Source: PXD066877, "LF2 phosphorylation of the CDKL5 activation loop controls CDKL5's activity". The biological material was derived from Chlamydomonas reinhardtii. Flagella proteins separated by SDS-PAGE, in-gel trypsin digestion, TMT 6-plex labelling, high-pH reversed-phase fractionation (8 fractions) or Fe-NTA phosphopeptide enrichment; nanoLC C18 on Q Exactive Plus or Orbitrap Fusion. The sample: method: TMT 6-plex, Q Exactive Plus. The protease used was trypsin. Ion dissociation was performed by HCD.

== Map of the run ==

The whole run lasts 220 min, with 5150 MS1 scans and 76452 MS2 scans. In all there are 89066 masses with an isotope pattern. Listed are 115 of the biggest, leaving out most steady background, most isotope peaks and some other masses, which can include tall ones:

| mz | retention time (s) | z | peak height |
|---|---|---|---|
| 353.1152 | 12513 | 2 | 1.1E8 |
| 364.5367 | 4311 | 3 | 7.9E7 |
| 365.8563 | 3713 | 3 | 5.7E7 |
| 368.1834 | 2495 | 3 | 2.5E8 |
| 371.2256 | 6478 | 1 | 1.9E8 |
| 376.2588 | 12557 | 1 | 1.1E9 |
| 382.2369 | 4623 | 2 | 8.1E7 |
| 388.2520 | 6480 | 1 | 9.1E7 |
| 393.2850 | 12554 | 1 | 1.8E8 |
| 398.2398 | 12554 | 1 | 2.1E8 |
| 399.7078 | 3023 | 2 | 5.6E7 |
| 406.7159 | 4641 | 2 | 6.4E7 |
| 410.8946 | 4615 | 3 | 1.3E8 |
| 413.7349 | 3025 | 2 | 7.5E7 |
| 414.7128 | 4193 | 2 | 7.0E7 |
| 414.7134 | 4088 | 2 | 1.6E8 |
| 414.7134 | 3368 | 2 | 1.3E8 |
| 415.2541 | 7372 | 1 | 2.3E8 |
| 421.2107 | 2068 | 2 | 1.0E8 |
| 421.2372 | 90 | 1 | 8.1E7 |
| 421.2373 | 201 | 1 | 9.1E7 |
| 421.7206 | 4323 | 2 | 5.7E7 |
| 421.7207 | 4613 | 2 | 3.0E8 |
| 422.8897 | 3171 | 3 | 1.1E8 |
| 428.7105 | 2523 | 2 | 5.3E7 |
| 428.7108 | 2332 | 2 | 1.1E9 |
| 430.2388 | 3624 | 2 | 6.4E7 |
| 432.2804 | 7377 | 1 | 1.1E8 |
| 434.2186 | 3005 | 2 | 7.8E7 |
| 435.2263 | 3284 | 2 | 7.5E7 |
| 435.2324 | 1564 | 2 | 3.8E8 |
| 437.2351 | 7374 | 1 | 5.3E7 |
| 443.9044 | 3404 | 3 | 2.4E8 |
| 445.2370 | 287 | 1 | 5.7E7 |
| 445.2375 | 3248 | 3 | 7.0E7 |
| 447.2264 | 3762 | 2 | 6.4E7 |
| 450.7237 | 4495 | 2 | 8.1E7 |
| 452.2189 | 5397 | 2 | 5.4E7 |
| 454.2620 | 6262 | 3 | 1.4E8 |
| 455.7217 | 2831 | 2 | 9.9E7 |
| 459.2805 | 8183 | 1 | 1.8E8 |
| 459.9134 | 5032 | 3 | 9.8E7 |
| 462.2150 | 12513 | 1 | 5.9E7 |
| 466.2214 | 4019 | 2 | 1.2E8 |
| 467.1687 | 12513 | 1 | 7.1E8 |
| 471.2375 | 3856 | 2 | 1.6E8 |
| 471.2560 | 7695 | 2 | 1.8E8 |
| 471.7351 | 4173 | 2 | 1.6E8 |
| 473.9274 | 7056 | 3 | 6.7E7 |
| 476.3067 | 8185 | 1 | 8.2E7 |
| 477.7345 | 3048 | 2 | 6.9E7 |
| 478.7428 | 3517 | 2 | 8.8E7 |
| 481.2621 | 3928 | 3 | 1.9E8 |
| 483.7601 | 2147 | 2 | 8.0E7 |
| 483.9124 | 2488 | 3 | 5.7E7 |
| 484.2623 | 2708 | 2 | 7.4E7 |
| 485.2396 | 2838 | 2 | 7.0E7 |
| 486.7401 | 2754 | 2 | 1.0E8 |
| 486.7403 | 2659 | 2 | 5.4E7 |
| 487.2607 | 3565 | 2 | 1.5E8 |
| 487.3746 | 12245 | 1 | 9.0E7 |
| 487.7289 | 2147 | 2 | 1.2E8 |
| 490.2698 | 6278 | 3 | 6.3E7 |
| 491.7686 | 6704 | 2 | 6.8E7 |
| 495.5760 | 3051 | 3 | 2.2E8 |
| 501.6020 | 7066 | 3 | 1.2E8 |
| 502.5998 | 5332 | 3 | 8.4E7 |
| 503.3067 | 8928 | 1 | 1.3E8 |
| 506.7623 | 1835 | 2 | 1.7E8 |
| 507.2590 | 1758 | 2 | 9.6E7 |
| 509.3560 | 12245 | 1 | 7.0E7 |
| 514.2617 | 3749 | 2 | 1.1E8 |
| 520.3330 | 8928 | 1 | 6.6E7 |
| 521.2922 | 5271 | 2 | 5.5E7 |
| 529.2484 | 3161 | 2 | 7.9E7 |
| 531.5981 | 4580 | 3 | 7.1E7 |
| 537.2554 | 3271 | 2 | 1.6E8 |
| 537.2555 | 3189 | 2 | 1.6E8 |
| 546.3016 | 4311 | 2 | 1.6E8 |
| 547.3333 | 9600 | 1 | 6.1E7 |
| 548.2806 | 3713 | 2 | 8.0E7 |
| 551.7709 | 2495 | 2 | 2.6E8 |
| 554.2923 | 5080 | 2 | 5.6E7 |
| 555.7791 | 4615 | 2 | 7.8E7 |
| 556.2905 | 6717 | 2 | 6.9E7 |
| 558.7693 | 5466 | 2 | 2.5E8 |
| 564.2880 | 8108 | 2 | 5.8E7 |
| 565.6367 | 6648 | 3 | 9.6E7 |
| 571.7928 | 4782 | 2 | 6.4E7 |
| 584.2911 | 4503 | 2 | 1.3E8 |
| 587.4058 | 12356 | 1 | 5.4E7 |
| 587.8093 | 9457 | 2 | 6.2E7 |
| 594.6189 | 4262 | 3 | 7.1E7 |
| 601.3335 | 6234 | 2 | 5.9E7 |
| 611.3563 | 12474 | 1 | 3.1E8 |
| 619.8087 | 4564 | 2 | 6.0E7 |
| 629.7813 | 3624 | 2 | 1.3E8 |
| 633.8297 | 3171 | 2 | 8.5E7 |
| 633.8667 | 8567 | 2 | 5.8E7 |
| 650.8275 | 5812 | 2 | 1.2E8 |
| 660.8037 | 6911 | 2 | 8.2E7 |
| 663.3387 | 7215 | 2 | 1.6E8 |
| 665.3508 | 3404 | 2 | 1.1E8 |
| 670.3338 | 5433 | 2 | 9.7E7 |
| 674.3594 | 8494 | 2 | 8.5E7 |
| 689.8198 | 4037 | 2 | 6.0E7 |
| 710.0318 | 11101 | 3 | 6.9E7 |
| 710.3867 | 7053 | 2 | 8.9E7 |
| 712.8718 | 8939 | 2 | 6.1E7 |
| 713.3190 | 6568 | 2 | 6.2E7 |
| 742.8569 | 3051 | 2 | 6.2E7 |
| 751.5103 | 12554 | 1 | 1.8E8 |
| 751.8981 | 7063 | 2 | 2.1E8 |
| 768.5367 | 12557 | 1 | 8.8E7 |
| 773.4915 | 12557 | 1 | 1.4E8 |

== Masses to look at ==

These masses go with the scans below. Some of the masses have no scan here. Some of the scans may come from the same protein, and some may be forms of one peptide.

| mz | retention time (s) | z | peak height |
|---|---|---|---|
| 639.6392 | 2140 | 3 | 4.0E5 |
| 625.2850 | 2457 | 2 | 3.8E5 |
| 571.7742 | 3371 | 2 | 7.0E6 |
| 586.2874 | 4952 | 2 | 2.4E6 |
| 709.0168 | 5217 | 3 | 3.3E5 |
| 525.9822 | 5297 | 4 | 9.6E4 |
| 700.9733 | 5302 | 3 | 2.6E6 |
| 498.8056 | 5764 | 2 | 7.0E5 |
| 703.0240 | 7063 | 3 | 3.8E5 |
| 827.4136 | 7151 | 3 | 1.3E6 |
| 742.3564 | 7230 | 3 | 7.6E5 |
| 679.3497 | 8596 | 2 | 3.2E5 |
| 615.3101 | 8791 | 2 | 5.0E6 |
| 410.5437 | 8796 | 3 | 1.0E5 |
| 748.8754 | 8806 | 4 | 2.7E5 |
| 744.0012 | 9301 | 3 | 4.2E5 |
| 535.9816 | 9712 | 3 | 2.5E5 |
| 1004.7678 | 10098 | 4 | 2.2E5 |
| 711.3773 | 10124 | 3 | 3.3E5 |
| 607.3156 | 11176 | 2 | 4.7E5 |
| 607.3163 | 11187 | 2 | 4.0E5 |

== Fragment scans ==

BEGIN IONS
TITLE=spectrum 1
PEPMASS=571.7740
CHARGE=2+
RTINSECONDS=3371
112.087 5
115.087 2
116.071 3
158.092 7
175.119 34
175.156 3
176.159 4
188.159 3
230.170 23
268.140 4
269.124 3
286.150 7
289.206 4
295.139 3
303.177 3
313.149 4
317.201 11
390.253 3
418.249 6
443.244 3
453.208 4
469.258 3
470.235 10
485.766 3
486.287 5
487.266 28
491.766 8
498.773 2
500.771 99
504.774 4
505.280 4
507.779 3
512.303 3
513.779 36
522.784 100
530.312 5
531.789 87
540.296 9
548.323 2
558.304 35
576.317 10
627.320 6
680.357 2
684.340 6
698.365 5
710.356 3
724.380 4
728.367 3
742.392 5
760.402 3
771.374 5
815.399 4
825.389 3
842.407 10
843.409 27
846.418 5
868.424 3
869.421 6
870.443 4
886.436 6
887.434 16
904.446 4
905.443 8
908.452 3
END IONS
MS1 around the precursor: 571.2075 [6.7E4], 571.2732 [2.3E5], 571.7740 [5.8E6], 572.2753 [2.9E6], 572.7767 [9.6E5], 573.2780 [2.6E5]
Likeliest peptide: [TMT6plex]-STSAPS[Phospho]QR
ID confidence: 0.99
Source protein: Enkurin domain-containing protein (CHLRE_08g359850v5, A0A2K3DGE8)
Fragment annotation: immonium R-17 at 112.09; y1-17 at 158.09; y1 at 175.12; whole tag at 230.17; y2-17 at 286.15; a1 at 289.21; y2 at 303.18; b1 at 317.20; a2 at 390.25; b2 at 418.25; b3-18 at 487.27; b3 at 505.28; parent-98^2 at 522.78; a4 at 548.32; b4-18 at 558.30; b4 at 576.32; y6-98 at 627.32; y7-98 at 728.37; b6-98 at 742.39; b7-98 at 870.44

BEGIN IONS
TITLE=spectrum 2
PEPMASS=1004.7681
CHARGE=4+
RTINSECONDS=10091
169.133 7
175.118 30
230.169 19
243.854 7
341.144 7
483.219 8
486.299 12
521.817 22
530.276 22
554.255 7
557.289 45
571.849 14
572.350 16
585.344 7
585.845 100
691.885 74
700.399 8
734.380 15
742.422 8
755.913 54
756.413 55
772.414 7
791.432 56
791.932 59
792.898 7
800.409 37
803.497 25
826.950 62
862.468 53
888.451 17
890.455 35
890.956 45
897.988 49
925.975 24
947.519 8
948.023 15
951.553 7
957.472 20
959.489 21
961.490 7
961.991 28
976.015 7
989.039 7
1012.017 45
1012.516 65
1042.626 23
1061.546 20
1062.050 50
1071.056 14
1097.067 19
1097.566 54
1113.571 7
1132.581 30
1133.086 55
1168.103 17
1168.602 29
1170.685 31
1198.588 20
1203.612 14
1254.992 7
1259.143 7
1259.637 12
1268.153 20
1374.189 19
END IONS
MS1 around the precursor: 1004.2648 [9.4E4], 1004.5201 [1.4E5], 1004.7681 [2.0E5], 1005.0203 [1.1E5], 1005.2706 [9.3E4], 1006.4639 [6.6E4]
Likeliest peptide: [TMT6plex]-SEK[TMT6plex]PAAQPDQAAAAVTAAPVAAAAADRPGS[Phospho]AASTASAR selected as M+2
ID confidence: 0.65
Other candidates: [TMT6plex]-SEK[TMT6plex]PAAQPDQAAAAVTAAPVAAAAADRPGSAAS[Phospho]TASAR selected as M+2 (0.10); [TMT6plex]-SEK[TMT6plex]PAAQPDQAAAAVTAAPVAAAAADRPGSAAST[Phospho]ASAR selected as M+2 (0.05); [TMT6plex]-SEK[TMT6plex]PAAQPDQAAAAVTAAPVAAAAADRPGSAASTAS[Phospho]AR selected as M+2 (0.05)
Source protein: Globin (CHLRE_16g661300v5, A0A2K3CTJ6)
Fragment annotation (first sequence): y1 at 175.12; whole tag at 230.17; int(QPD) at 341.14; int(PDQAA) at 483.22; b5^2 at 486.30; b6^2 at 521.82; int(PDQAAA) at 554.26; y12-98^2 at 557.29; b7^2 at 585.85; b9^2 at 691.89; y8 at 734.38; b10^2 at 755.91; b10^2 iso1 at 756.41; b11^2 at 791.43; b11^2 iso1 at 791.93; b3 at 803.50; b12^2 at 826.95; b13^2 at 862.47; y20-98^2 at 890.46; y20-98^2 iso1 at 890.96; b14^2 at 897.99; y21-98^2 at 925.98; b15^2 at 947.52; b15^2 iso1 at 948.02; y11-98 at 957.47; y22-98^2 at 961.49; y22-98^2 iso1 at 961.99; b16-18^2 at 989.04; y23-98^2 at 1012.02; y23-98^2 iso1 at 1012.52; b6 at 1042.63; y24-98^2 at 1061.55; y24-98^2 iso1 at 1062.05; y25-98^2 at 1097.07; y25-98^2 iso1 at 1097.57; y12-98 at 1113.57; y26-98^2 at 1132.58; y26-98^2 iso1 at 1133.09; y27-98^2 at 1168.10; y27-98^2 iso1 at 1168.60; b7 at 1170.69

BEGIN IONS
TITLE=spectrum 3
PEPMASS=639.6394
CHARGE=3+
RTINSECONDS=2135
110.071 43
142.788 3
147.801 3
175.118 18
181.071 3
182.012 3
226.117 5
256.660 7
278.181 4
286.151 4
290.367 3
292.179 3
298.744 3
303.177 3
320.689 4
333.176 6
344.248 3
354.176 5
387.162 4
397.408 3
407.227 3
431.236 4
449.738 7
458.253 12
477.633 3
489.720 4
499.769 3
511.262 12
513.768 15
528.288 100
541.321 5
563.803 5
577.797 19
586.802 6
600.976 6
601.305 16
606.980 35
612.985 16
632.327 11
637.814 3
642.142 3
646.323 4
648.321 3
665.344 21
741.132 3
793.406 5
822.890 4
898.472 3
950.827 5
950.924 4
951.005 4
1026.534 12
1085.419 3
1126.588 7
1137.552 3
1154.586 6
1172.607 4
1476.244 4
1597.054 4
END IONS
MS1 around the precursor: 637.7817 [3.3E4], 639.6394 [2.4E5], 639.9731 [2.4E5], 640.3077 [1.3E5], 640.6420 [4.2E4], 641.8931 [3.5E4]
Likeliest peptide: [TMT6plex]-RGS[Phospho]AGGGSGQQHPQQR
ID confidence: 0.99
Source protein: Uncharacterized protein (CHLRE_10g443150v5, A0A2K3DAM9)
Fragment annotation: immonium H at 110.07; y1 at 175.12; int(PQ) at 226.12; b3-98^2 at 256.66; y2-17 at 286.15; b4-98^2 at 292.18; y2 at 303.18; b5-98^2 at 320.69; y5^2 at 333.18; int(PQQ) at 354.18; y3 at 431.24; b9-98^2 at 449.74; b9-18^2 at 489.72; y4-17 at 511.26; b10-98^2 at 513.77; y4 at 528.29; b11-98^2 at 577.80; parent-98^3 at 606.98; b12-98^2 at 646.32; y5-17 at 648.32; y5 at 665.34; y6 at 793.41; b9-98 at 898.47; b10-98 at 1026.53; b11-98 at 1154.59

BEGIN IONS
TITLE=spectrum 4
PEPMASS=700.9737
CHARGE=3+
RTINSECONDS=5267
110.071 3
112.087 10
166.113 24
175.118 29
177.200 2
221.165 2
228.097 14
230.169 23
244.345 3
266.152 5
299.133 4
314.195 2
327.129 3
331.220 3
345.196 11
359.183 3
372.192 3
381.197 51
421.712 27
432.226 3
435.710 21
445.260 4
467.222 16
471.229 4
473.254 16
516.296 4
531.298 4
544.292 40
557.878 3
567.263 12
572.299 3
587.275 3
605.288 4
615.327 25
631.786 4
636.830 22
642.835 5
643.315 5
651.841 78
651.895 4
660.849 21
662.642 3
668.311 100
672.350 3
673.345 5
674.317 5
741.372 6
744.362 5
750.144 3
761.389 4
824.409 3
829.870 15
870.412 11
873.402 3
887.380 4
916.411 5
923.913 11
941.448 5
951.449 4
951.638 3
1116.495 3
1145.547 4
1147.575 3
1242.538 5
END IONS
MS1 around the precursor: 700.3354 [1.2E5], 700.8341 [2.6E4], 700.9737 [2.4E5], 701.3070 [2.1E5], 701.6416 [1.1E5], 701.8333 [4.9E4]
Likeliest peptide: [TMT6plex]-DGAAAGS[Phospho]EAEGDTEAERR
ID confidence: 0.99
Source protein: Uncharacterized protein (CHLRE_03g166450v5, A0A2K3DWR8)
Fragment annotation: immonium R-17 at 112.09; y2^2 at 166.11; y1 at 175.12; whole tag at 230.17; y4^2 at 266.15; y2-17 at 314.20; y2 at 331.22; b1 at 345.20; y6-18^2 at 372.19; y6^2 at 381.20; a3 at 445.26; y8^2 at 467.22; b3 at 473.25; a4 at 516.30; y4 at 531.30; b4 at 544.29; y10^2 at 567.26; b5 at 615.33; y11^2 at 631.79; y5-17 at 643.32; parent-98^3 at 668.31; b6 at 672.35; b7-98 at 741.37; y6-17 at 744.36; y6 at 761.39; y17-98^2 at 829.87; b8-98 at 870.41; y8-17 at 916.41; b9-98 at 941.45; y10-17 at 1116.50; b12-98 at 1242.54

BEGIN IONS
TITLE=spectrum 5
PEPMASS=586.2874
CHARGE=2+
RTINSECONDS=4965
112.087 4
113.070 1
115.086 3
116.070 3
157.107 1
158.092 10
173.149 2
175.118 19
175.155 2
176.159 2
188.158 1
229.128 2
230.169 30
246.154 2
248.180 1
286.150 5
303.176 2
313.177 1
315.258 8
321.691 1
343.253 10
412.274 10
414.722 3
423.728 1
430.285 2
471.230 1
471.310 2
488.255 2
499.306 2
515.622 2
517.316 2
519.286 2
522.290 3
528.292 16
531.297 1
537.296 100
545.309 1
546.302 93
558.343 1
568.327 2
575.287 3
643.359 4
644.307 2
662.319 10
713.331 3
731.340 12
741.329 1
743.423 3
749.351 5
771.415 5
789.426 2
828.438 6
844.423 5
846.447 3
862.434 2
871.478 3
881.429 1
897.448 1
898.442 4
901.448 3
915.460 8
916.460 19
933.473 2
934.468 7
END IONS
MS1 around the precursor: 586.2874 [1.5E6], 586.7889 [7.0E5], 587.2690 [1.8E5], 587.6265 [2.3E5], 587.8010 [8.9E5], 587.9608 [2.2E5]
Likeliest peptide: [TMT6plex]-LS[Phospho]SSGQGAR
ID confidence: 0.75
Other candidates: [TMT6plex]-LSS[Phospho]SGQGAR (0.15); [TMT6plex]-LSSS[Phospho]GQGAR (0.05)
Source protein: Uncharacterized protein (CHLRE_10g443150v5, A0A2K3DAM9)
Fragment annotation (first sequence): immonium R-17 at 112.09; y1-18 at 157.11; y1-17 at 158.09; y1 at 175.12; y2-17 at 229.13; whole tag at 230.17; y2 at 246.15; y3-17 at 286.15; y3 at 303.18; a1 at 315.26; b1 at 343.25; b2-98 at 412.27; y5-17 at 471.23; y5 at 488.26; b3-98 at 499.31; parent-98^2 at 537.30; y6 at 575.29; b5-98 at 643.36; y7-18 at 644.31; y7 at 662.32; y8-98 at 731.34; b5 at 741.33; b6-98 at 771.42; b7-98 at 828.44

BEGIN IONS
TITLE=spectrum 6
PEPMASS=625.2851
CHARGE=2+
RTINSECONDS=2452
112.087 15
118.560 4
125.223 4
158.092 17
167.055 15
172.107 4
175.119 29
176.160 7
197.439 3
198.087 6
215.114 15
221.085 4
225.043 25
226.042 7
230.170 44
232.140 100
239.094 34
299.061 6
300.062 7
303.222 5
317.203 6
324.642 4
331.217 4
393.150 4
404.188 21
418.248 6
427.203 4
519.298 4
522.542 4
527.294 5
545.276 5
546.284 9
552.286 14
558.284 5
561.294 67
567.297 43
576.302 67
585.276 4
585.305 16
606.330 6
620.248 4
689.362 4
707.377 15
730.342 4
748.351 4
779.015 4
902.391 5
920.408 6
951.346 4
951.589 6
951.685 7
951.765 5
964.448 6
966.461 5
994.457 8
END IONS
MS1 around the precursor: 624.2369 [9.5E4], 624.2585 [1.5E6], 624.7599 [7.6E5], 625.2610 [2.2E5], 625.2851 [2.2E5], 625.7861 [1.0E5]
Likeliest peptide: [TMT6plex]-TTSSTSS[Phospho]GGR
ID confidence: 0.35
Other candidates: [TMT6plex]-TTSSTS[Phospho]SGGR (0.30); [TMT6plex]-TTSST[Phospho]SSGGR (0.05)
Source protein: Uncharacterized protein (CHLRE_10g443150v5, A0A2K3DAM9), if the peptide is right
Fragment annotation (first sequence): immonium R-17 at 112.09; y1-17 at 158.09; y1 at 175.12; y2-17 at 215.11; whole tag at 230.17; y2 at 232.14; a1 at 303.22; b1 at 331.22; b3 at 519.30; parent-98^2 at 576.30; b4 at 606.33; b5-18 at 689.36; b5 at 707.38

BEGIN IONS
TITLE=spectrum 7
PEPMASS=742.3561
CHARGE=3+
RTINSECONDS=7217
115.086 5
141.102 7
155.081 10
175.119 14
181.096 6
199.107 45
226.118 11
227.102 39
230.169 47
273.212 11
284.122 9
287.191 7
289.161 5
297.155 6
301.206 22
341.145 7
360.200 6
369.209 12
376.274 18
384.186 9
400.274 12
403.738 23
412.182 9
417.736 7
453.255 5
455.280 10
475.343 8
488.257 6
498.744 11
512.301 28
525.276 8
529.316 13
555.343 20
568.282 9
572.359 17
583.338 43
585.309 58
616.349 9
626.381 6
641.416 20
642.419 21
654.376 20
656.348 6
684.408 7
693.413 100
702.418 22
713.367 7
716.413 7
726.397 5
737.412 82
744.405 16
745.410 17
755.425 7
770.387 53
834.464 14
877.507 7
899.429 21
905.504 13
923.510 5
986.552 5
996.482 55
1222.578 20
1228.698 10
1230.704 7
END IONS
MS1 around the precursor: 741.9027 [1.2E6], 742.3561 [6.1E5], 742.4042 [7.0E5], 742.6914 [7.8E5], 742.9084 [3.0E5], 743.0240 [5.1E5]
Likeliest peptide: [TMT6plex]-GPAGAAT[Phospho]PAPEPEGGAPGAAGGR
ID confidence: 0.99
Source protein: Uncharacterized protein (CHLRE_10g443150v5, A0A2K3DAM9)
Fragment annotation: int(PG) at 155.08; y1 at 175.12; int(PE-28) at 199.11; int(PAG) at 226.12; int(PE) at 227.10; whole tag at 230.17; int(PEG) at 284.12; b1 at 287.19; y3 at 289.16; int(PAGA) at 297.16; int(PEGG) at 341.15; y4 at 360.20; int(PEGGA) at 412.18; b3 at 455.28; y6 at 488.26; y12^2 at 498.74; b4 at 512.30; a5 at 555.34; y7-17 at 568.28; b5 at 583.34; y7 at 585.31; a6 at 626.38; b6 at 654.38; y8 at 656.35; y9 at 713.37; b7-98 at 737.41; y10 at 770.39; b8-98 at 834.46; y11 at 899.43; b9-98 at 905.50; y12 at 996.48; y14 at 1222.58

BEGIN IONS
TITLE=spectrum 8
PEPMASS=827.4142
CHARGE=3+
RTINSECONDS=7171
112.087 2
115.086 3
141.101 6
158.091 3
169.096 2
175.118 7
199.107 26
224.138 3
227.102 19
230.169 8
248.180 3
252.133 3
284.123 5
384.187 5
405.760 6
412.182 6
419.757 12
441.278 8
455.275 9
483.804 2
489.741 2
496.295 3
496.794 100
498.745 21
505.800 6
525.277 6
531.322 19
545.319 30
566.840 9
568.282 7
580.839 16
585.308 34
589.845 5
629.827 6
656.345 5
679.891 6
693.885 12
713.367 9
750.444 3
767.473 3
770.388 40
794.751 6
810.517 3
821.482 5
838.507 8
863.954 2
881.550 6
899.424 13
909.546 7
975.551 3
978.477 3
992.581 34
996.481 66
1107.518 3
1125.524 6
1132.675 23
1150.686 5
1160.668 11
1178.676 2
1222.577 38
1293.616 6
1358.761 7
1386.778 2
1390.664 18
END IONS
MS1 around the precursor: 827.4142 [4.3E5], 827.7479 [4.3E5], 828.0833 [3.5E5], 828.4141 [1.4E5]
Against scan 7, this peptide measures about 255.17 Da heavier. Recurring here: scan 7's y7, y8, y9, y10, y11, y12, y12^2 and y14. Moved by the same mass: that scan's b4 to 767.47 (b6 here), b5 to 838.51 (b7 here), b6 to 909.55 (b8 here).
Likeliest peptide: [TMT6plex]-VRGPAGAAT[Phospho]PAPEPEGGAPGAAGGR
ID confidence: 0.99
Source protein: Uncharacterized protein (CHLRE_10g443150v5, A0A2K3DAM9)
Fragment annotation: immonium R-17 at 112.09; int(PA-28) at 141.10; y1-17 at 158.09; int(PA) at 169.10; y1 at 175.12; int(PE-28) at 199.11; int(PE) at 227.10; whole tag at 230.17; int(PEG) at 284.12; int(PEGGA) at 412.18; b7^2 at 419.76; b8^2 at 455.28; y12-18^2 at 489.74; b9-98^2 at 496.79; y12^2 at 498.75; b10-98^2 at 545.32; y7-17 at 568.28; b11-98^2 at 580.84; y7 at 585.31; b11^2 at 629.83; y8 at 656.35; b13-98^2 at 693.89; y9 at 713.37; b6-17 at 750.44; b6 at 767.47; y10 at 770.39; parent-98^3 at 794.75; a7 at 810.52; b7-17 at 821.48; b7 at 838.51; b17-98^2 at 863.95; a8 at 881.55; y11 at 899.42; b8 at 909.55; y12-18 at 978.48; b9-98 at 992.58; y12 at 996.48; y13-18 at 1107.52; y13 at 1125.52; b11-98 at 1160.67; y14 at 1222.58; y15 at 1293.62; y16 at 1390.66

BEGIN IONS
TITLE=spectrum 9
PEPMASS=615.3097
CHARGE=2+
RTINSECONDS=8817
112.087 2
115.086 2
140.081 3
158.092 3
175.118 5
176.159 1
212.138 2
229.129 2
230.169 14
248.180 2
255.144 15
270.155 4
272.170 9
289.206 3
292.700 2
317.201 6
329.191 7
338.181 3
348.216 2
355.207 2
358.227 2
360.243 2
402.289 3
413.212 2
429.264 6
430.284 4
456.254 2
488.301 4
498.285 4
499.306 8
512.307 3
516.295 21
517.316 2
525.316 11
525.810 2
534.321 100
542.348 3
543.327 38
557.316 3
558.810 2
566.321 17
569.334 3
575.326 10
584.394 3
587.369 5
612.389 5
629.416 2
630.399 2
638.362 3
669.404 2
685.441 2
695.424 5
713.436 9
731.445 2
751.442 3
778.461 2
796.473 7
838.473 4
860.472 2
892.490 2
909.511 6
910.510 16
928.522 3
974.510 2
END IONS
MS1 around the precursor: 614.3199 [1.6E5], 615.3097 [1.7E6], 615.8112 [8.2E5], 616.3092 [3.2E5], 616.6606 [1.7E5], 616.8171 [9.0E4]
Likeliest peptide: [TMT6plex]-SLSLT[Phospho]M[Oxidation]PR
ID confidence: 0.90
Other candidates: [TMT6plex]-SLS[Phospho]LTM[Oxidation]PR (0.05)
Source protein: Uncharacterized protein (CHLRE_10g443150v5, A0A2K3DAM9)
Fragment annotation (first sequence): immonium R-17 at 112.09; y1-17 at 158.09; y1 at 175.12; whole tag at 230.17; y2-17 at 255.14; y2 at 272.17; a1 at 289.21; b1 at 317.20; y3-64 at 355.21; a2 at 402.29; b2 at 430.28; b3-18 at 499.31; b3 at 517.32; parent-98^2 at 566.32; b4-18 at 612.39; b4 at 630.40; b5-98 at 713.44; b6-98 at 860.47

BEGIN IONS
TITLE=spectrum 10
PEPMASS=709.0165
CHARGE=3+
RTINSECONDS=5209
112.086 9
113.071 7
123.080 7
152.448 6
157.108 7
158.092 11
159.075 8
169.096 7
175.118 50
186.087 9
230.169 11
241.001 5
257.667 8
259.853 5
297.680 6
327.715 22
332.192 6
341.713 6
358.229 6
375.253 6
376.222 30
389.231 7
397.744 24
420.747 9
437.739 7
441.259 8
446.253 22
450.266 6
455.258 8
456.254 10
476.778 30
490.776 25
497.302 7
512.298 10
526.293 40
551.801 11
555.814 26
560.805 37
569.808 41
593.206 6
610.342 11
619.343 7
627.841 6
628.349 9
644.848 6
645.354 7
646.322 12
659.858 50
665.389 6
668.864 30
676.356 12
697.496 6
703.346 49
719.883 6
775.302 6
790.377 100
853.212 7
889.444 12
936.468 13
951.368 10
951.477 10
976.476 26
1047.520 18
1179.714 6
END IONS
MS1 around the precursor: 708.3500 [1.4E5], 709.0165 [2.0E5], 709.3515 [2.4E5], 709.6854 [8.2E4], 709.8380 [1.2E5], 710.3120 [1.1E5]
Likeliest peptide: [TMT6plex]-QRPAS[Phospho]ASAASVSGGGATGQR
ID confidence: 0.80
Other candidates: [TMT6plex]-QRPASAS[Phospho]AASVSGGGATGQR (0.15)
Source protein: Uncharacterized protein (CHLRE_10g443150v5, A0A2K3DAM9)
Fragment annotation (first sequence): immonium R-17 at 112.09; y1-18 at 157.11; y1-17 at 158.09; int(AS) at 159.08; int(PA) at 169.10; y1 at 175.12; int(GQ) at 186.09; whole tag at 230.17; b2^2 at 257.67; b3-17^2 at 297.68; b4^2 at 341.71; b1 at 358.23; b5-98^2 at 376.22; b7-98^2 at 455.26; b8-98^2 at 490.78; b2-17 at 497.30; b9-98^2 at 526.29; b10-98^2 at 569.81; b11-98^2 at 619.34; y7 at 646.32; b4-17 at 665.39; parent-98^3 at 676.36; y8 at 703.35; b14-98^2 at 719.88; y9 at 790.38; y10 at 889.44; y11 at 976.48; y12 at 1047.52

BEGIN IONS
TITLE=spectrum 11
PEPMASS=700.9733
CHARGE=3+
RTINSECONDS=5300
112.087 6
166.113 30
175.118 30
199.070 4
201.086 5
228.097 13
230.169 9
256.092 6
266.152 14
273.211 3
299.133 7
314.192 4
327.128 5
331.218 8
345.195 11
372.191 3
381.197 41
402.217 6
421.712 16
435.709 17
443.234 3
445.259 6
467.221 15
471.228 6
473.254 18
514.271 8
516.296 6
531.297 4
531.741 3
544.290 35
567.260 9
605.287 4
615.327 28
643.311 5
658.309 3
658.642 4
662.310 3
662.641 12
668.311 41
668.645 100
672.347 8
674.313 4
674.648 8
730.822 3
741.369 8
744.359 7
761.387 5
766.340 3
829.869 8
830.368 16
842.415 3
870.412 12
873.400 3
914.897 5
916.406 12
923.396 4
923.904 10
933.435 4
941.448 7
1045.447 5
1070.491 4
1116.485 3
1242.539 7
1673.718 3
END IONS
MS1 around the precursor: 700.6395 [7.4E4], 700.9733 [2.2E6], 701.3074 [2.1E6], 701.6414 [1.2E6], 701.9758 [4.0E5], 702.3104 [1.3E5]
Same precursor as scan 4. Recurring here: scan 4's y2, y2^2, y4, y4^2, y6, y6^2, y8^2 and y10^2.
Likeliest peptide: [TMT6plex]-DGAAAGS[Phospho]EAEGDTEAERR
ID confidence: 0.99
Source protein: Uncharacterized protein (CHLRE_03g166450v5, A0A2K3DWR8)
Fragment annotation: immonium R-17 at 112.09; y2^2 at 166.11; y1 at 175.12; int(EA) at 201.09; whole tag at 230.17; y4^2 at 266.15; y2-17 at 314.19; y2 at 331.22; b1 at 345.20; y6-18^2 at 372.19; y6^2 at 381.20; b2 at 402.22; y3-17 at 443.23; a3 at 445.26; y8^2 at 467.22; b3 at 473.25; y4-17 at 514.27; a4 at 516.30; y4 at 531.30; y9^2 at 531.74; b4 at 544.29; y10^2 at 567.26; b5 at 615.33; y5-17 at 643.31; parent-98^3 at 668.31; b6 at 672.35; b7-98 at 741.37; y6-17 at 744.36; y6 at 761.39; y17-98^2 at 829.87; y17-98^2 iso1 at 830.37; b8-98 at 870.41; y8-17 at 916.41; y8 at 933.44; b9-98 at 941.45; y9-17 at 1045.45; b10-98 at 1070.49; y10-17 at 1116.49; b12-98 at 1242.54

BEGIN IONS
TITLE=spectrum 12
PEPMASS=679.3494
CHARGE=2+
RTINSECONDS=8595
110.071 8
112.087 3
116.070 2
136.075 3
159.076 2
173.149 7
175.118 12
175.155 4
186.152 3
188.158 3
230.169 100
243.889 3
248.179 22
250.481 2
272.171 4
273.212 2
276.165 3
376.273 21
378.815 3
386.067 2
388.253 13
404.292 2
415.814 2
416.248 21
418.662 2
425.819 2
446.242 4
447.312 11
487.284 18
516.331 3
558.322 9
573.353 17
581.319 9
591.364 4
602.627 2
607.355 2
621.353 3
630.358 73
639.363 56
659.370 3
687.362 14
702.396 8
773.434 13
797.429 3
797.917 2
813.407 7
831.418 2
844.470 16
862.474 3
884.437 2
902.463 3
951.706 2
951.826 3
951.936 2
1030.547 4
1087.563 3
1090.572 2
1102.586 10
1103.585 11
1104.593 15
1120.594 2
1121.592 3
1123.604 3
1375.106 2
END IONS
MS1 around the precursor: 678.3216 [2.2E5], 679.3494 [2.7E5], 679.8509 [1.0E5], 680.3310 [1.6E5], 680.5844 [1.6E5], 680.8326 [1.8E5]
Likeliest peptide: [TMT6plex]-WAAEGS[Phospho]AK[TMT6plex]
ID confidence: 0.98
Source protein: Globin (CHLRE_16g661300v5, A0A2K3CTJ6)
Fragment annotation: whole tag at 230.17; y1 at 376.27; a1 at 388.25; b1 at 416.25; y2 at 447.31; b2 at 487.28; y3-98 at 516.33; b3 at 558.32; y4-98 at 573.35; parent-98^2 at 630.36; a4 at 659.37; b4 at 687.36; y5-98 at 702.40; y6-98 at 773.43; b6-98 at 813.41; y7-98 at 844.47; b7-98 at 884.44

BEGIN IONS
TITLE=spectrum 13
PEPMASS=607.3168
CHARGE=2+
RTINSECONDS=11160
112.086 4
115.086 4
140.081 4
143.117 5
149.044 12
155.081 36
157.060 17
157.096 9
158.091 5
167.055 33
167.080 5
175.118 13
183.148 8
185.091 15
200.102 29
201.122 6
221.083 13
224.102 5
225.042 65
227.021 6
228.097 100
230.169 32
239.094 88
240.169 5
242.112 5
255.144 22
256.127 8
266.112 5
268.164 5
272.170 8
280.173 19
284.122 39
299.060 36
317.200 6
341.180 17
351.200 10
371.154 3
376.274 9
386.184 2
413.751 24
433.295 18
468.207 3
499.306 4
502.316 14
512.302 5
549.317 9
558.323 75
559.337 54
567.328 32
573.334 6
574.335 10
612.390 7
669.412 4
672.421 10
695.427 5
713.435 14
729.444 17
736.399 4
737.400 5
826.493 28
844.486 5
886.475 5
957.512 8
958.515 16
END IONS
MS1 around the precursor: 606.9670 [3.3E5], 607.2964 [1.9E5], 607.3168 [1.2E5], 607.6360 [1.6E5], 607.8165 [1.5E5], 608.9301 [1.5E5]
Against scan 9, the neutral mass is about 15.99 Da lighter. Recurring here: scan 9's b1, y1 and y2.
Likeliest peptide: [TMT6plex]-SLS[Phospho]LTMPR
ID confidence: 0.65
Other candidates: [TMT6plex]-SLSLT[Phospho]MPR (0.20); [TMT6plex]-S[Phospho]LSLTMPR (0.05)
Source protein: Uncharacterized protein (CHLRE_10g443150v5, A0A2K3DAM9)
Fragment annotation (first sequence): immonium R-17 at 112.09; y1-17 at 158.09; y1 at 175.12; whole tag at 230.17; y2-17 at 255.14; y2 at 272.17; b1 at 317.20; y3-17 at 386.18; b3-98 at 499.31; parent-98^2 at 558.32; b4-98 at 612.39; b5-98 at 713.44; b6-98 at 844.49

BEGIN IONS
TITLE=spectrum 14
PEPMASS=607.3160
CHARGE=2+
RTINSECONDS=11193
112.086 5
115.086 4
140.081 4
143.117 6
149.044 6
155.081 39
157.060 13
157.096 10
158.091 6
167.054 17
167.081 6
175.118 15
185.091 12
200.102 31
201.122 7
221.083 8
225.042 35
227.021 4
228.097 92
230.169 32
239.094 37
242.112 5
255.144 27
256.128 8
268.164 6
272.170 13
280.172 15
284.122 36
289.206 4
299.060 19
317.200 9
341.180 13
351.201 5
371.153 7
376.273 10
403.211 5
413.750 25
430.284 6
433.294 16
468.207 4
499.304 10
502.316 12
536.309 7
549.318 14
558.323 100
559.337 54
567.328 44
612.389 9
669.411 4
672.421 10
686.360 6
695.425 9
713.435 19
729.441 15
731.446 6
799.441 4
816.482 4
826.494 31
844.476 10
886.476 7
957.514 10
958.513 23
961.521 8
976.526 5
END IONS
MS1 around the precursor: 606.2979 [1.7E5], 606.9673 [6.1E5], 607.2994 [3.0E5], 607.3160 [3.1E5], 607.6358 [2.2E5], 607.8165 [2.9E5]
Compared with scan 9, the neutral mass is about 15.99 Da lighter. Recurring here: scan 9's b1, b2, y1 and y2.
Likeliest peptide: [TMT6plex]-SLS[Phospho]LTMPR
ID confidence: 0.75
Other candidates: [TMT6plex]-SLSLT[Phospho]MPR (0.25)
Source protein: Uncharacterized protein (CHLRE_10g443150v5, A0A2K3DAM9)
Fragment annotation (first sequence): immonium R-17 at 112.09; y1-17 at 158.09; y1 at 175.12; whole tag at 230.17; y2-17 at 255.14; y2 at 272.17; a1 at 289.21; b1 at 317.20; y3 at 403.21; b2 at 430.28; b3-98 at 499.30; parent-98^2 at 558.32; b4-98 at 612.39; y6-98 at 686.36; b5-98 at 713.44; y7-98 at 799.44; b6-98 at 844.48

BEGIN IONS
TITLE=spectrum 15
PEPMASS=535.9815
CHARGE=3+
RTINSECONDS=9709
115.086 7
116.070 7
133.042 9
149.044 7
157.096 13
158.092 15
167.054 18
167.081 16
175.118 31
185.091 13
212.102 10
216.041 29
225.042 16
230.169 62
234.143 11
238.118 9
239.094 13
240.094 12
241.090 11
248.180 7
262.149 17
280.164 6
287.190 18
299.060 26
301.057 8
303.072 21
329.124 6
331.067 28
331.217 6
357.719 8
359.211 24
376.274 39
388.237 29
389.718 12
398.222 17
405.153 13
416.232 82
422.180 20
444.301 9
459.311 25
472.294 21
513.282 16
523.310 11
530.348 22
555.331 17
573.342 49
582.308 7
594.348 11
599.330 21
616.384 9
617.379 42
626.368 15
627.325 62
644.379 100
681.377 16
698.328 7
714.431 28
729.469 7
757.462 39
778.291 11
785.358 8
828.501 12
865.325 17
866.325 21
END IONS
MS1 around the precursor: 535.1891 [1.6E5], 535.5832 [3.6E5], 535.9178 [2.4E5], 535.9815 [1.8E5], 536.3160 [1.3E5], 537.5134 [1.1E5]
Likeliest peptide: [TMT6plex]-EITALAPSAM[Oxidation]K[TMT6plex]
ID confidence: 0.99
Source protein: Actin (P53498)
Fragment annotation: whole tag at 230.17; a1 at 331.22; y5-64^2 at 357.72; b1 at 359.21; y1 at 376.27; y5^2 at 389.72; y6-18^2 at 416.23; a2 at 444.30; y2-64 at 459.31; b2 at 472.29; y2 at 523.31; y3-64 at 530.35; b3-18 at 555.33; b3 at 573.34; y3 at 594.35; a4 at 616.38; y4-64 at 617.38; b4-18 at 626.37; b4 at 644.38; y4 at 681.38; y5-64 at 714.43; a5 at 729.47; b5 at 757.46; b6 at 828.50

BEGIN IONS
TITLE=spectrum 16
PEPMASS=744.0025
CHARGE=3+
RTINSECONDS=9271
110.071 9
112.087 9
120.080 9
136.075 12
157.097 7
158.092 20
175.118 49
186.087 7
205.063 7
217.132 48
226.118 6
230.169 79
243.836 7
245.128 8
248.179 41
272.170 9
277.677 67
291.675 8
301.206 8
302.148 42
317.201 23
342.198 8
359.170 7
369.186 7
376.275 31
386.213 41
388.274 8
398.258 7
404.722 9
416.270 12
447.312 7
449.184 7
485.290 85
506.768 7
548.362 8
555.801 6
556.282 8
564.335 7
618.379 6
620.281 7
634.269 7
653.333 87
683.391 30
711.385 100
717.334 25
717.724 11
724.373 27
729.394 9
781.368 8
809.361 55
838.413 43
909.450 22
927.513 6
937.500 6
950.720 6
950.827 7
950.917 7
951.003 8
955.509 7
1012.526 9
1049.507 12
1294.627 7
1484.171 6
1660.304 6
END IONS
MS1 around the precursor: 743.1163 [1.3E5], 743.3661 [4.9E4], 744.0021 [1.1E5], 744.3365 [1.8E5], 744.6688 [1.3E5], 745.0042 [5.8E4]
Likeliest peptide: [TMT6plex]-SVS[Phospho]PEPFGM[Oxidation]ANAPSM[Oxidation]PNR
ID confidence: 0.99
Source protein: Uncharacterized protein (CHLRE_10g443150v5, A0A2K3DAM9)
Fragment annotation: immonium R-17 at 112.09; immonium F at 120.08; y1-17 at 158.09; y1 at 175.12; whole tag at 230.17; int(PFG) at 302.15; b1 at 317.20; y6^2 at 359.17; y3-17 at 369.19; y3 at 386.21; a2 at 388.27; b2-18 at 398.26; b2 at 416.27; int(PFGM[Oxidation]) at 449.18; b3-98 at 485.29; y5-64 at 556.28; y5 at 620.28; y6-64 at 653.33; b5-98 at 711.39; y6 at 717.33; y7-64 at 724.37; a5 at 781.37; b5 at 809.36; y8-64 at 838.41; y9-64 at 909.45; b7-98 at 955.51; b8-98 at 1012.53

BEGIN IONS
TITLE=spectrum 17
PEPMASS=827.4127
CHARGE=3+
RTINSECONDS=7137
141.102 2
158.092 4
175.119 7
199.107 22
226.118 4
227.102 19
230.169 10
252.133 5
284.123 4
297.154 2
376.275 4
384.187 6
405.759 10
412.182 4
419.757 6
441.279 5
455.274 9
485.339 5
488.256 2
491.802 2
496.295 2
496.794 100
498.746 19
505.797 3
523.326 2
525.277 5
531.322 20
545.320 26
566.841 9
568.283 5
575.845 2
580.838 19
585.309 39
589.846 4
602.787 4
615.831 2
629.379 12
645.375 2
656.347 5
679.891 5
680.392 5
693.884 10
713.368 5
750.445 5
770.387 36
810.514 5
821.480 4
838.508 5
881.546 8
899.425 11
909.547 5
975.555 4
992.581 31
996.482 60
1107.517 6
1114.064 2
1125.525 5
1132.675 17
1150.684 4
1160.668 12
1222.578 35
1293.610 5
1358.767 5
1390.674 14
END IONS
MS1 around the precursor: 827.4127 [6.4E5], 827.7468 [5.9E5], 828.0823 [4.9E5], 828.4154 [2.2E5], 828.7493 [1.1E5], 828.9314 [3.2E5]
Same precursor as scan 8. The peaks in common include scan 8's y10, y11, y12, y12^2, y13, y14, y15 and y16.
Likeliest peptide: [TMT6plex]-VRGPAGAAT[Phospho]PAPEPEGGAPGAAGGR
ID confidence: 0.99
Source protein: Uncharacterized protein (CHLRE_10g443150v5, A0A2K3DAM9)
Fragment annotation: y1-17 at 158.09; y1 at 175.12; int(PE-28) at 199.11; int(GPA) at 226.12; int(PE) at 227.10; whole tag at 230.17; int(PEG) at 284.12; int(PAGA) at 297.15; int(PEGGA) at 412.18; b7^2 at 419.76; b8^2 at 455.27; b2 at 485.34; y6 at 488.26; b9-98^2 at 496.79; y12^2 at 498.75; b10-98^2 at 545.32; y7-17 at 568.28; b11-98^2 at 580.84; y7 at 585.31; y14-18^2 at 602.79; y8 at 656.35; b13-98^2 at 693.88; y9 at 713.37; b6-17 at 750.45; y10 at 770.39; a7 at 810.51; b7-17 at 821.48; b7 at 838.51; a8 at 881.55; y11 at 899.43; b8 at 909.55; b9-98 at 992.58; y12 at 996.48; y13-18 at 1107.52; y13 at 1125.53; b11-98 at 1160.67; y14 at 1222.58; y15 at 1293.61; y16 at 1390.67

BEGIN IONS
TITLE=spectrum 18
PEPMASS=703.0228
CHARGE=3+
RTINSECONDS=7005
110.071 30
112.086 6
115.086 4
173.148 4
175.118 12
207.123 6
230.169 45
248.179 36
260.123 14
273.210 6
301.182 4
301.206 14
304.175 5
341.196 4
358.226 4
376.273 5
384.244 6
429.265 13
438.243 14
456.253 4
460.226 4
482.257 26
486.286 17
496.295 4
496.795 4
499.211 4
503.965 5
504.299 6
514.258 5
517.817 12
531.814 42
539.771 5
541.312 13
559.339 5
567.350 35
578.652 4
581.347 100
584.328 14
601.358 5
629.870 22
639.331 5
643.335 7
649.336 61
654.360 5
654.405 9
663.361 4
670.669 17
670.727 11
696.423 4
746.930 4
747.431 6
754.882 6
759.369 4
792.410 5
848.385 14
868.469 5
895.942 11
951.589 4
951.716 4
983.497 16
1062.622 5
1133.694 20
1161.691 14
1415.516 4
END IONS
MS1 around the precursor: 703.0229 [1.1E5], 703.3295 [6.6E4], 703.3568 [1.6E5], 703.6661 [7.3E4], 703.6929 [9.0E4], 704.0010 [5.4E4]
Likeliest peptide: [TMT6plex]-AGSRPPPVAVPPHQEAS[Phospho]T
ID confidence: 0.99
Source protein: Uncharacterized protein (CHLRE_03g166450v5, A0A2K3DWR8)
Fragment annotation: immonium H at 110.07; immonium R-17 at 112.09; whole tag at 230.17; y3-98 at 260.12; a1 at 273.21; b4^2 at 301.18; b1 at 301.21; b5-17^2 at 341.20; b2 at 358.23; b7-17^2 at 438.24; int(PPHQ) at 460.23; b8^2 at 496.30; b8^2 iso1 at 496.80; b9^2 at 531.81; b10^2 at 581.35; b4-17 at 584.33; b4 at 601.36; b11^2 at 629.87; b13^2 at 746.93; b13^2 iso1 at 747.43; y8-98 at 848.39; b9 at 1062.62; a10 at 1133.69; b10 at 1161.69

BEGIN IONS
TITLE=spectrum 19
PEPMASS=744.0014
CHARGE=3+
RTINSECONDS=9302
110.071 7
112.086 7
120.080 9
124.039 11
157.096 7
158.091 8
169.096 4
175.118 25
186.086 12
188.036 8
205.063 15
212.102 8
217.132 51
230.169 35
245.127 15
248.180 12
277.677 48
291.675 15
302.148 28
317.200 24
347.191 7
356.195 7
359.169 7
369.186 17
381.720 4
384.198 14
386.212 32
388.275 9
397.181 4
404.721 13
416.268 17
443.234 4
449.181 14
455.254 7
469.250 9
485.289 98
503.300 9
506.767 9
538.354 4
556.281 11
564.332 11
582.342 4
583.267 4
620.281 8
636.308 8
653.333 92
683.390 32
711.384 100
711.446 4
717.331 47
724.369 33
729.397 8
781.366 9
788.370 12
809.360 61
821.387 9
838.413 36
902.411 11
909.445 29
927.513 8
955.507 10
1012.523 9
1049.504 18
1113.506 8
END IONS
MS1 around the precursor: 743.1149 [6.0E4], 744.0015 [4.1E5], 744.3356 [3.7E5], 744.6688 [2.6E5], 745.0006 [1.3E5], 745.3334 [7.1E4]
The same precursor as scan 16. The peaks in common include that scan's b1, b2, b5, y1, y3, y5, y6 and y6^2.
Likeliest peptide: [TMT6plex]-SVS[Phospho]PEPFGM[Oxidation]ANAPSM[Oxidation]PNR
ID confidence: 0.99
Source protein: Uncharacterized protein (CHLRE_10g443150v5, A0A2K3DAM9)
Fragment annotation: immonium R-17 at 112.09; immonium F at 120.08; y1-17 at 158.09; int(AP) at 169.10; y1 at 175.12; int(AN) at 186.09; int(GM[Oxidation]) at 205.06; int(PN) at 212.10; int(PF-28) at 217.13; whole tag at 230.17; int(PF) at 245.13; int(PFG) at 302.15; b1 at 317.20; y6^2 at 359.17; y3-17 at 369.19; y3 at 386.21; a2 at 388.28; b2 at 416.27; int(PFGM[Oxidation]) at 449.18; y4-64 at 469.25; b3-98 at 485.29; y5-64 at 556.28; b4-98 at 582.34; b3 at 583.27; y5 at 620.28; y6-64 at 653.33; b5-98 at 711.38; y6 at 717.33; y7-64 at 724.37; a5 at 781.37; y7 at 788.37; b5 at 809.36; y8-64 at 838.41; y8 at 902.41; y9-64 at 909.45; b7-98 at 955.51; b8-98 at 1012.52; y11-64 at 1113.51

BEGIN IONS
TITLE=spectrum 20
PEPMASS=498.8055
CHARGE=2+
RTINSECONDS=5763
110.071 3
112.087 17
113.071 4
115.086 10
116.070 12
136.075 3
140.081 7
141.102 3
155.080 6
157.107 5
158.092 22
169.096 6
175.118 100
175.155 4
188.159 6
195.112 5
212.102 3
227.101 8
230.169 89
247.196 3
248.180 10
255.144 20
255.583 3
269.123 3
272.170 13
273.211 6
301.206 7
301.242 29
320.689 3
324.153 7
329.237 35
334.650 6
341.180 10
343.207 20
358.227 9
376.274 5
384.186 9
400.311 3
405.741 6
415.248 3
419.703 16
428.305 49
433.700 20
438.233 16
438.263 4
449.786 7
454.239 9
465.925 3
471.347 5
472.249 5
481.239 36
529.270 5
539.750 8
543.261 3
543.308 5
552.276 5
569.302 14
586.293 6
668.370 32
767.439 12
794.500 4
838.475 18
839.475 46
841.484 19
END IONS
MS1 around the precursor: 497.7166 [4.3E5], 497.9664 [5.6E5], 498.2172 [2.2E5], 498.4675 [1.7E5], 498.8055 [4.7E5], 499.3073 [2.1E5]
Likeliest peptide: [TMT6plex]-VVAPPER
ID confidence: 0.80
Source protein: Actin (P53498), if the peptide is right
Fragment annotation: immonium R-17 at 112.09; y1-18 at 157.11; y1-17 at 158.09; y1 at 175.12; whole tag at 230.17; a1 at 301.24; int(PPE) at 324.15; b1 at 329.24; y3-17 at 384.19; a2 at 400.31; b2 at 428.31; a3 at 471.35; y4-17 at 481.24; y5-17 at 552.28; y5 at 569.30; y6 at 668.37

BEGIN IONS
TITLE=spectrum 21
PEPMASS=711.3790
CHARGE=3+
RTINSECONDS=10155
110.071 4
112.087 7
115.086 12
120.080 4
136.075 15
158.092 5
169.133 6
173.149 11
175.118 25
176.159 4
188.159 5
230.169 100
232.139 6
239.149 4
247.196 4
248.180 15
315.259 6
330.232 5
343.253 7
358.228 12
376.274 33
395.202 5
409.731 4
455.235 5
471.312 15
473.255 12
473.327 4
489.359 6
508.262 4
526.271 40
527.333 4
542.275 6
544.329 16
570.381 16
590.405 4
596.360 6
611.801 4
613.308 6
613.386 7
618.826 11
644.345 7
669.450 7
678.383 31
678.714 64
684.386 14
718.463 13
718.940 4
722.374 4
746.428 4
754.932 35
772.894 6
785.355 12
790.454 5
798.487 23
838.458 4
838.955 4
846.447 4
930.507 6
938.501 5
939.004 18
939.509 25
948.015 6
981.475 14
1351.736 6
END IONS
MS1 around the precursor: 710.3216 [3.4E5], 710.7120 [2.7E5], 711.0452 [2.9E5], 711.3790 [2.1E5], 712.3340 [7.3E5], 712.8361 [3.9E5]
Likeliest peptide: [TMT6plex]-LQVVEVRPVGSDAPGS[Phospho]GR
ID confidence: 0.90
Source protein: Uncharacterized protein (CHLRE_10g443150v5, A0A2K3DAM9)
Fragment annotation: immonium R-17 at 112.09; y1-17 at 158.09; y1 at 175.12; whole tag at 230.17; y2 at 232.14; a1 at 315.26; b1 at 343.25; y5-98 at 455.24; b2 at 471.31; y6-98 at 526.27; b7^2 at 527.33; b3 at 570.38; y13-98^2 at 618.83; b4 at 669.45; parent-98^3 at 678.71; b12^2 at 754.93; y9-98 at 785.36; b13^2 at 790.45; b5 at 798.49; y17-98^2 at 846.45; b17-98^2 at 930.51; y11-98 at 981.48

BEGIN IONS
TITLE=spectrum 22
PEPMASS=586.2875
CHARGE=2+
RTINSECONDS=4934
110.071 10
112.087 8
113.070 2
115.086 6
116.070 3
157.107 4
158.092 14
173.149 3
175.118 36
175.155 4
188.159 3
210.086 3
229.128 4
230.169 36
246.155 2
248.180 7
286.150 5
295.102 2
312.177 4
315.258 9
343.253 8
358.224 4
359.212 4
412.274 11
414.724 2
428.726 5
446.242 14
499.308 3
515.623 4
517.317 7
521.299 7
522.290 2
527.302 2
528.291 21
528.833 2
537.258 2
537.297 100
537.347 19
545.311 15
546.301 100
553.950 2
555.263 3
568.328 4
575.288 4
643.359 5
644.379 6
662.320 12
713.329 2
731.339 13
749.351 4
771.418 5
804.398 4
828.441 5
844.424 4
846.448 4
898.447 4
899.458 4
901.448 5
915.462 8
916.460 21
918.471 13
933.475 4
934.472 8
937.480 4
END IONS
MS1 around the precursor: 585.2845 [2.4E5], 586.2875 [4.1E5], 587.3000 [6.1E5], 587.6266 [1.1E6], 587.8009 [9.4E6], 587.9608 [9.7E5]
Likeliest peptide: [TMT6plex]-LS[Phospho]SSGQGAR
ID confidence: 0.98
Source protein: Uncharacterized protein (CHLRE_10g443150v5, A0A2K3DAM9)
Fragment annotation: immonium R-17 at 112.09; y1-18 at 157.11; y1-17 at 158.09; y1 at 175.12; y2-17 at 229.13; whole tag at 230.17; y2 at 246.16; y3-17 at 286.15; a1 at 315.26; b1 at 343.25; b2-98 at 412.27; b3-98 at 499.31; parent-98^2 at 537.30; y6 at 575.29; b5-98 at 643.36; y7 at 662.32; y8-98 at 731.34; b6-98 at 771.42; b7-98 at 828.44

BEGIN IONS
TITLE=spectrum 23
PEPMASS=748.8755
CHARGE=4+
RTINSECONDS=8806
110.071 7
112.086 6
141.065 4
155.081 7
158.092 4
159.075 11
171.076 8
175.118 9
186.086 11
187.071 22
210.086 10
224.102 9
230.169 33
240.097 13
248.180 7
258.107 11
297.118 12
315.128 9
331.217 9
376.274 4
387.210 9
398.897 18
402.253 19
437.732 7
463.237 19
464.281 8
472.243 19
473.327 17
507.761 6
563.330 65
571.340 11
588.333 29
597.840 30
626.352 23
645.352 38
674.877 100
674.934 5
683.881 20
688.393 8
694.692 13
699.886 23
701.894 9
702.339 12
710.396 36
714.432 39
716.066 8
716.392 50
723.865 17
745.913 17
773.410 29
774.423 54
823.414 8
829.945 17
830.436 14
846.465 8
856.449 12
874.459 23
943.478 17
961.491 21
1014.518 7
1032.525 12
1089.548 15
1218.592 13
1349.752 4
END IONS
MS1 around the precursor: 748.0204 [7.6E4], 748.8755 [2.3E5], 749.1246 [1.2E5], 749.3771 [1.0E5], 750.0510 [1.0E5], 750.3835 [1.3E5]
Likeliest peptide: [TMT6plex]-TAWGAGTSAGEQGAAPGS[Phospho]PTGRPGSPK[TMT6plex] selected as M+1
ID confidence: 0.99
Source protein: Uncharacterized protein (CHLRE_10g443150v5, A0A2K3DAM9)
Fragment annotation: immonium R-17 at 112.09; int(GT-18) at 141.07; int(PG) at 155.08; int(QG-28) at 158.09; int(GT) at 159.08; int(QG) at 186.09; int(GE) at 187.07; whole tag at 230.17; int(EQ-18) at 240.10; int(EQ) at 258.11; int(GEQ-18) at 297.12; int(GEQ) at 315.13; b1 at 331.22; y1 at 376.27; b2 at 402.25; y7^2 at 464.28; y2 at 473.33; y9^2 at 563.33; b3 at 588.33; y10-98^2 at 597.84; y11-98^2 at 626.35; b4 at 645.35; y12-98^2 at 674.88; a5 at 688.39; y13-98^2 at 710.40; y5 at 714.43; b5 at 716.39; y12^2 at 723.87; y14-98^2 at 745.91; b6 at 773.41; y15-98^2 at 774.42; y15^2 at 823.41; a7 at 846.47; b7-18 at 856.45; b7 at 874.46; b8-18 at 943.48; b8 at 961.49; b9-18 at 1014.52; b9 at 1032.53; b10 at 1089.55; b11 at 1218.59

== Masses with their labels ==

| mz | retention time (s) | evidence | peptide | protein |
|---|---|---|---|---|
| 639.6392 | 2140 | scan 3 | [TMT6plex]-RGS[Phospho]AGGGSGQQHPQQR | Uncharacterized protein (A0A2K3DAM9) |
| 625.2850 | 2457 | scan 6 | [TMT6plex]-TTSSTSS[Phospho]GGR (only a guess) | Uncharacterized protein (A0A2K3DAM9), if the peptide is right |
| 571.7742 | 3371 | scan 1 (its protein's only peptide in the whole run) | [TMT6plex]-STSAPS[Phospho]QR | Enkurin domain-containing protein (A0A2K3DGE8) (rests on one peptide) |
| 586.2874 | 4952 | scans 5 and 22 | [TMT6plex]-LS[Phospho]SSGQGAR | Uncharacterized protein (A0A2K3DAM9) |
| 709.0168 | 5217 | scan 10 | [TMT6plex]-QRPAS[Phospho]ASAASVSGGGATGQR (site uncertain) | Uncharacterized protein (A0A2K3DAM9) |
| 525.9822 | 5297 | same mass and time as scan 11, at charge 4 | [TMT6plex]-DGAAAGS[Phospho]EAEGDTEAERR | Uncharacterized protein (A0A2K3DWR8) |
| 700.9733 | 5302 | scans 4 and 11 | [TMT6plex]-DGAAAGS[Phospho]EAEGDTEAERR | Uncharacterized protein (A0A2K3DWR8) |
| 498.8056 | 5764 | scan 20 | [TMT6plex]-VVAPPER (uncertain) | Actin (P53498), if the peptide is right |
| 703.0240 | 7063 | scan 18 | [TMT6plex]-AGSRPPPVAVPPHQEAS[Phospho]T | Uncharacterized protein (A0A2K3DWR8) |
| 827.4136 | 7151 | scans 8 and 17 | [TMT6plex]-VRGPAGAAT[Phospho]PAPEPEGGAPGAAGGR | Uncharacterized protein (A0A2K3DAM9) |
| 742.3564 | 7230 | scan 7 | [TMT6plex]-GPAGAAT[Phospho]PAPEPEGGAPGAAGGR | Uncharacterized protein (A0A2K3DAM9) |
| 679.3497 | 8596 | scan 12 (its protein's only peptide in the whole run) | [TMT6plex]-WAAEGS[Phospho]AK[TMT6plex] | Globin (A0A2K3CTJ6) (rests on one peptide) |
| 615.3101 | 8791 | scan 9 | [TMT6plex]-SLSLT[Phospho]M[Oxidation]PR (site uncertain) | Uncharacterized protein (A0A2K3DAM9) |
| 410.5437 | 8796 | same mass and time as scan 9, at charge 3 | [TMT6plex]-SLSLT[Phospho]M[Oxidation]PR (site uncertain) | Uncharacterized protein (A0A2K3DAM9) |
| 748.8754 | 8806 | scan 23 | [TMT6plex]-TAWGAGTSAGEQGAAPGS[Phospho]PTGRPGSPK[TMT6plex] selected as M+1 | Uncharacterized protein (A0A2K3DAM9) |
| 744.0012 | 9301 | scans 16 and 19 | [TMT6plex]-SVS[Phospho]PEPFGM[Oxidation]ANAPSM[Oxidation]PNR | Uncharacterized protein (A0A2K3DAM9) |
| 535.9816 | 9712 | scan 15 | [TMT6plex]-EITALAPSAM[Oxidation]K[TMT6plex] | Actin (P53498) |
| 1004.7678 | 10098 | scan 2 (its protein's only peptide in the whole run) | [TMT6plex]-SEK[TMT6plex]PAAQPDQAAAAVTAAPVAAAAADRPGS[Phospho]AASTASAR selected as M+2 (site uncertain) | Globin (A0A2K3CTJ6) (rests on one peptide) |
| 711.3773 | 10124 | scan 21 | [TMT6plex]-LQVVEVRPVGSDAPGS[Phospho]GR | Uncharacterized protein (A0A2K3DAM9) |
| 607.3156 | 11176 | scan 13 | [TMT6plex]-SLS[Phospho]LTMPR (site uncertain) | Uncharacterized protein (A0A2K3DAM9) |
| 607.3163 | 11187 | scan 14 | [TMT6plex]-SLS[Phospho]LTMPR (site uncertain) | Uncharacterized protein (A0A2K3DAM9) |

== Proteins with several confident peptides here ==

- Scans 2 and 12: 2 peptides of Globin (CHLRE_16g661300v5, A0A2K3CTJ6). These scans cover residues 184-191 and 200-237 of its 483 residues.
- Scans 3, 5, 7, 8, 9, 10, 13, 14, 16, 17, 19, 21, 22 and 23: 9 peptides of Uncharacterized protein (CHLRE_10g443150v5, A0A2K3DAM9). These scans cover residues 66-85, 210-236, 444-451, 731-748, 812-836, 1201-1216, 1394-1411 and 1486-1494 of its 1564 residues. Scan 6 may belong here too.
- Scans 4, 11 and 18: 2 peptides of Uncharacterized protein (CHLRE_03g166450v5, A0A2K3DWR8). These scans cover residues 339-356 and 591-608 of its 608 residues.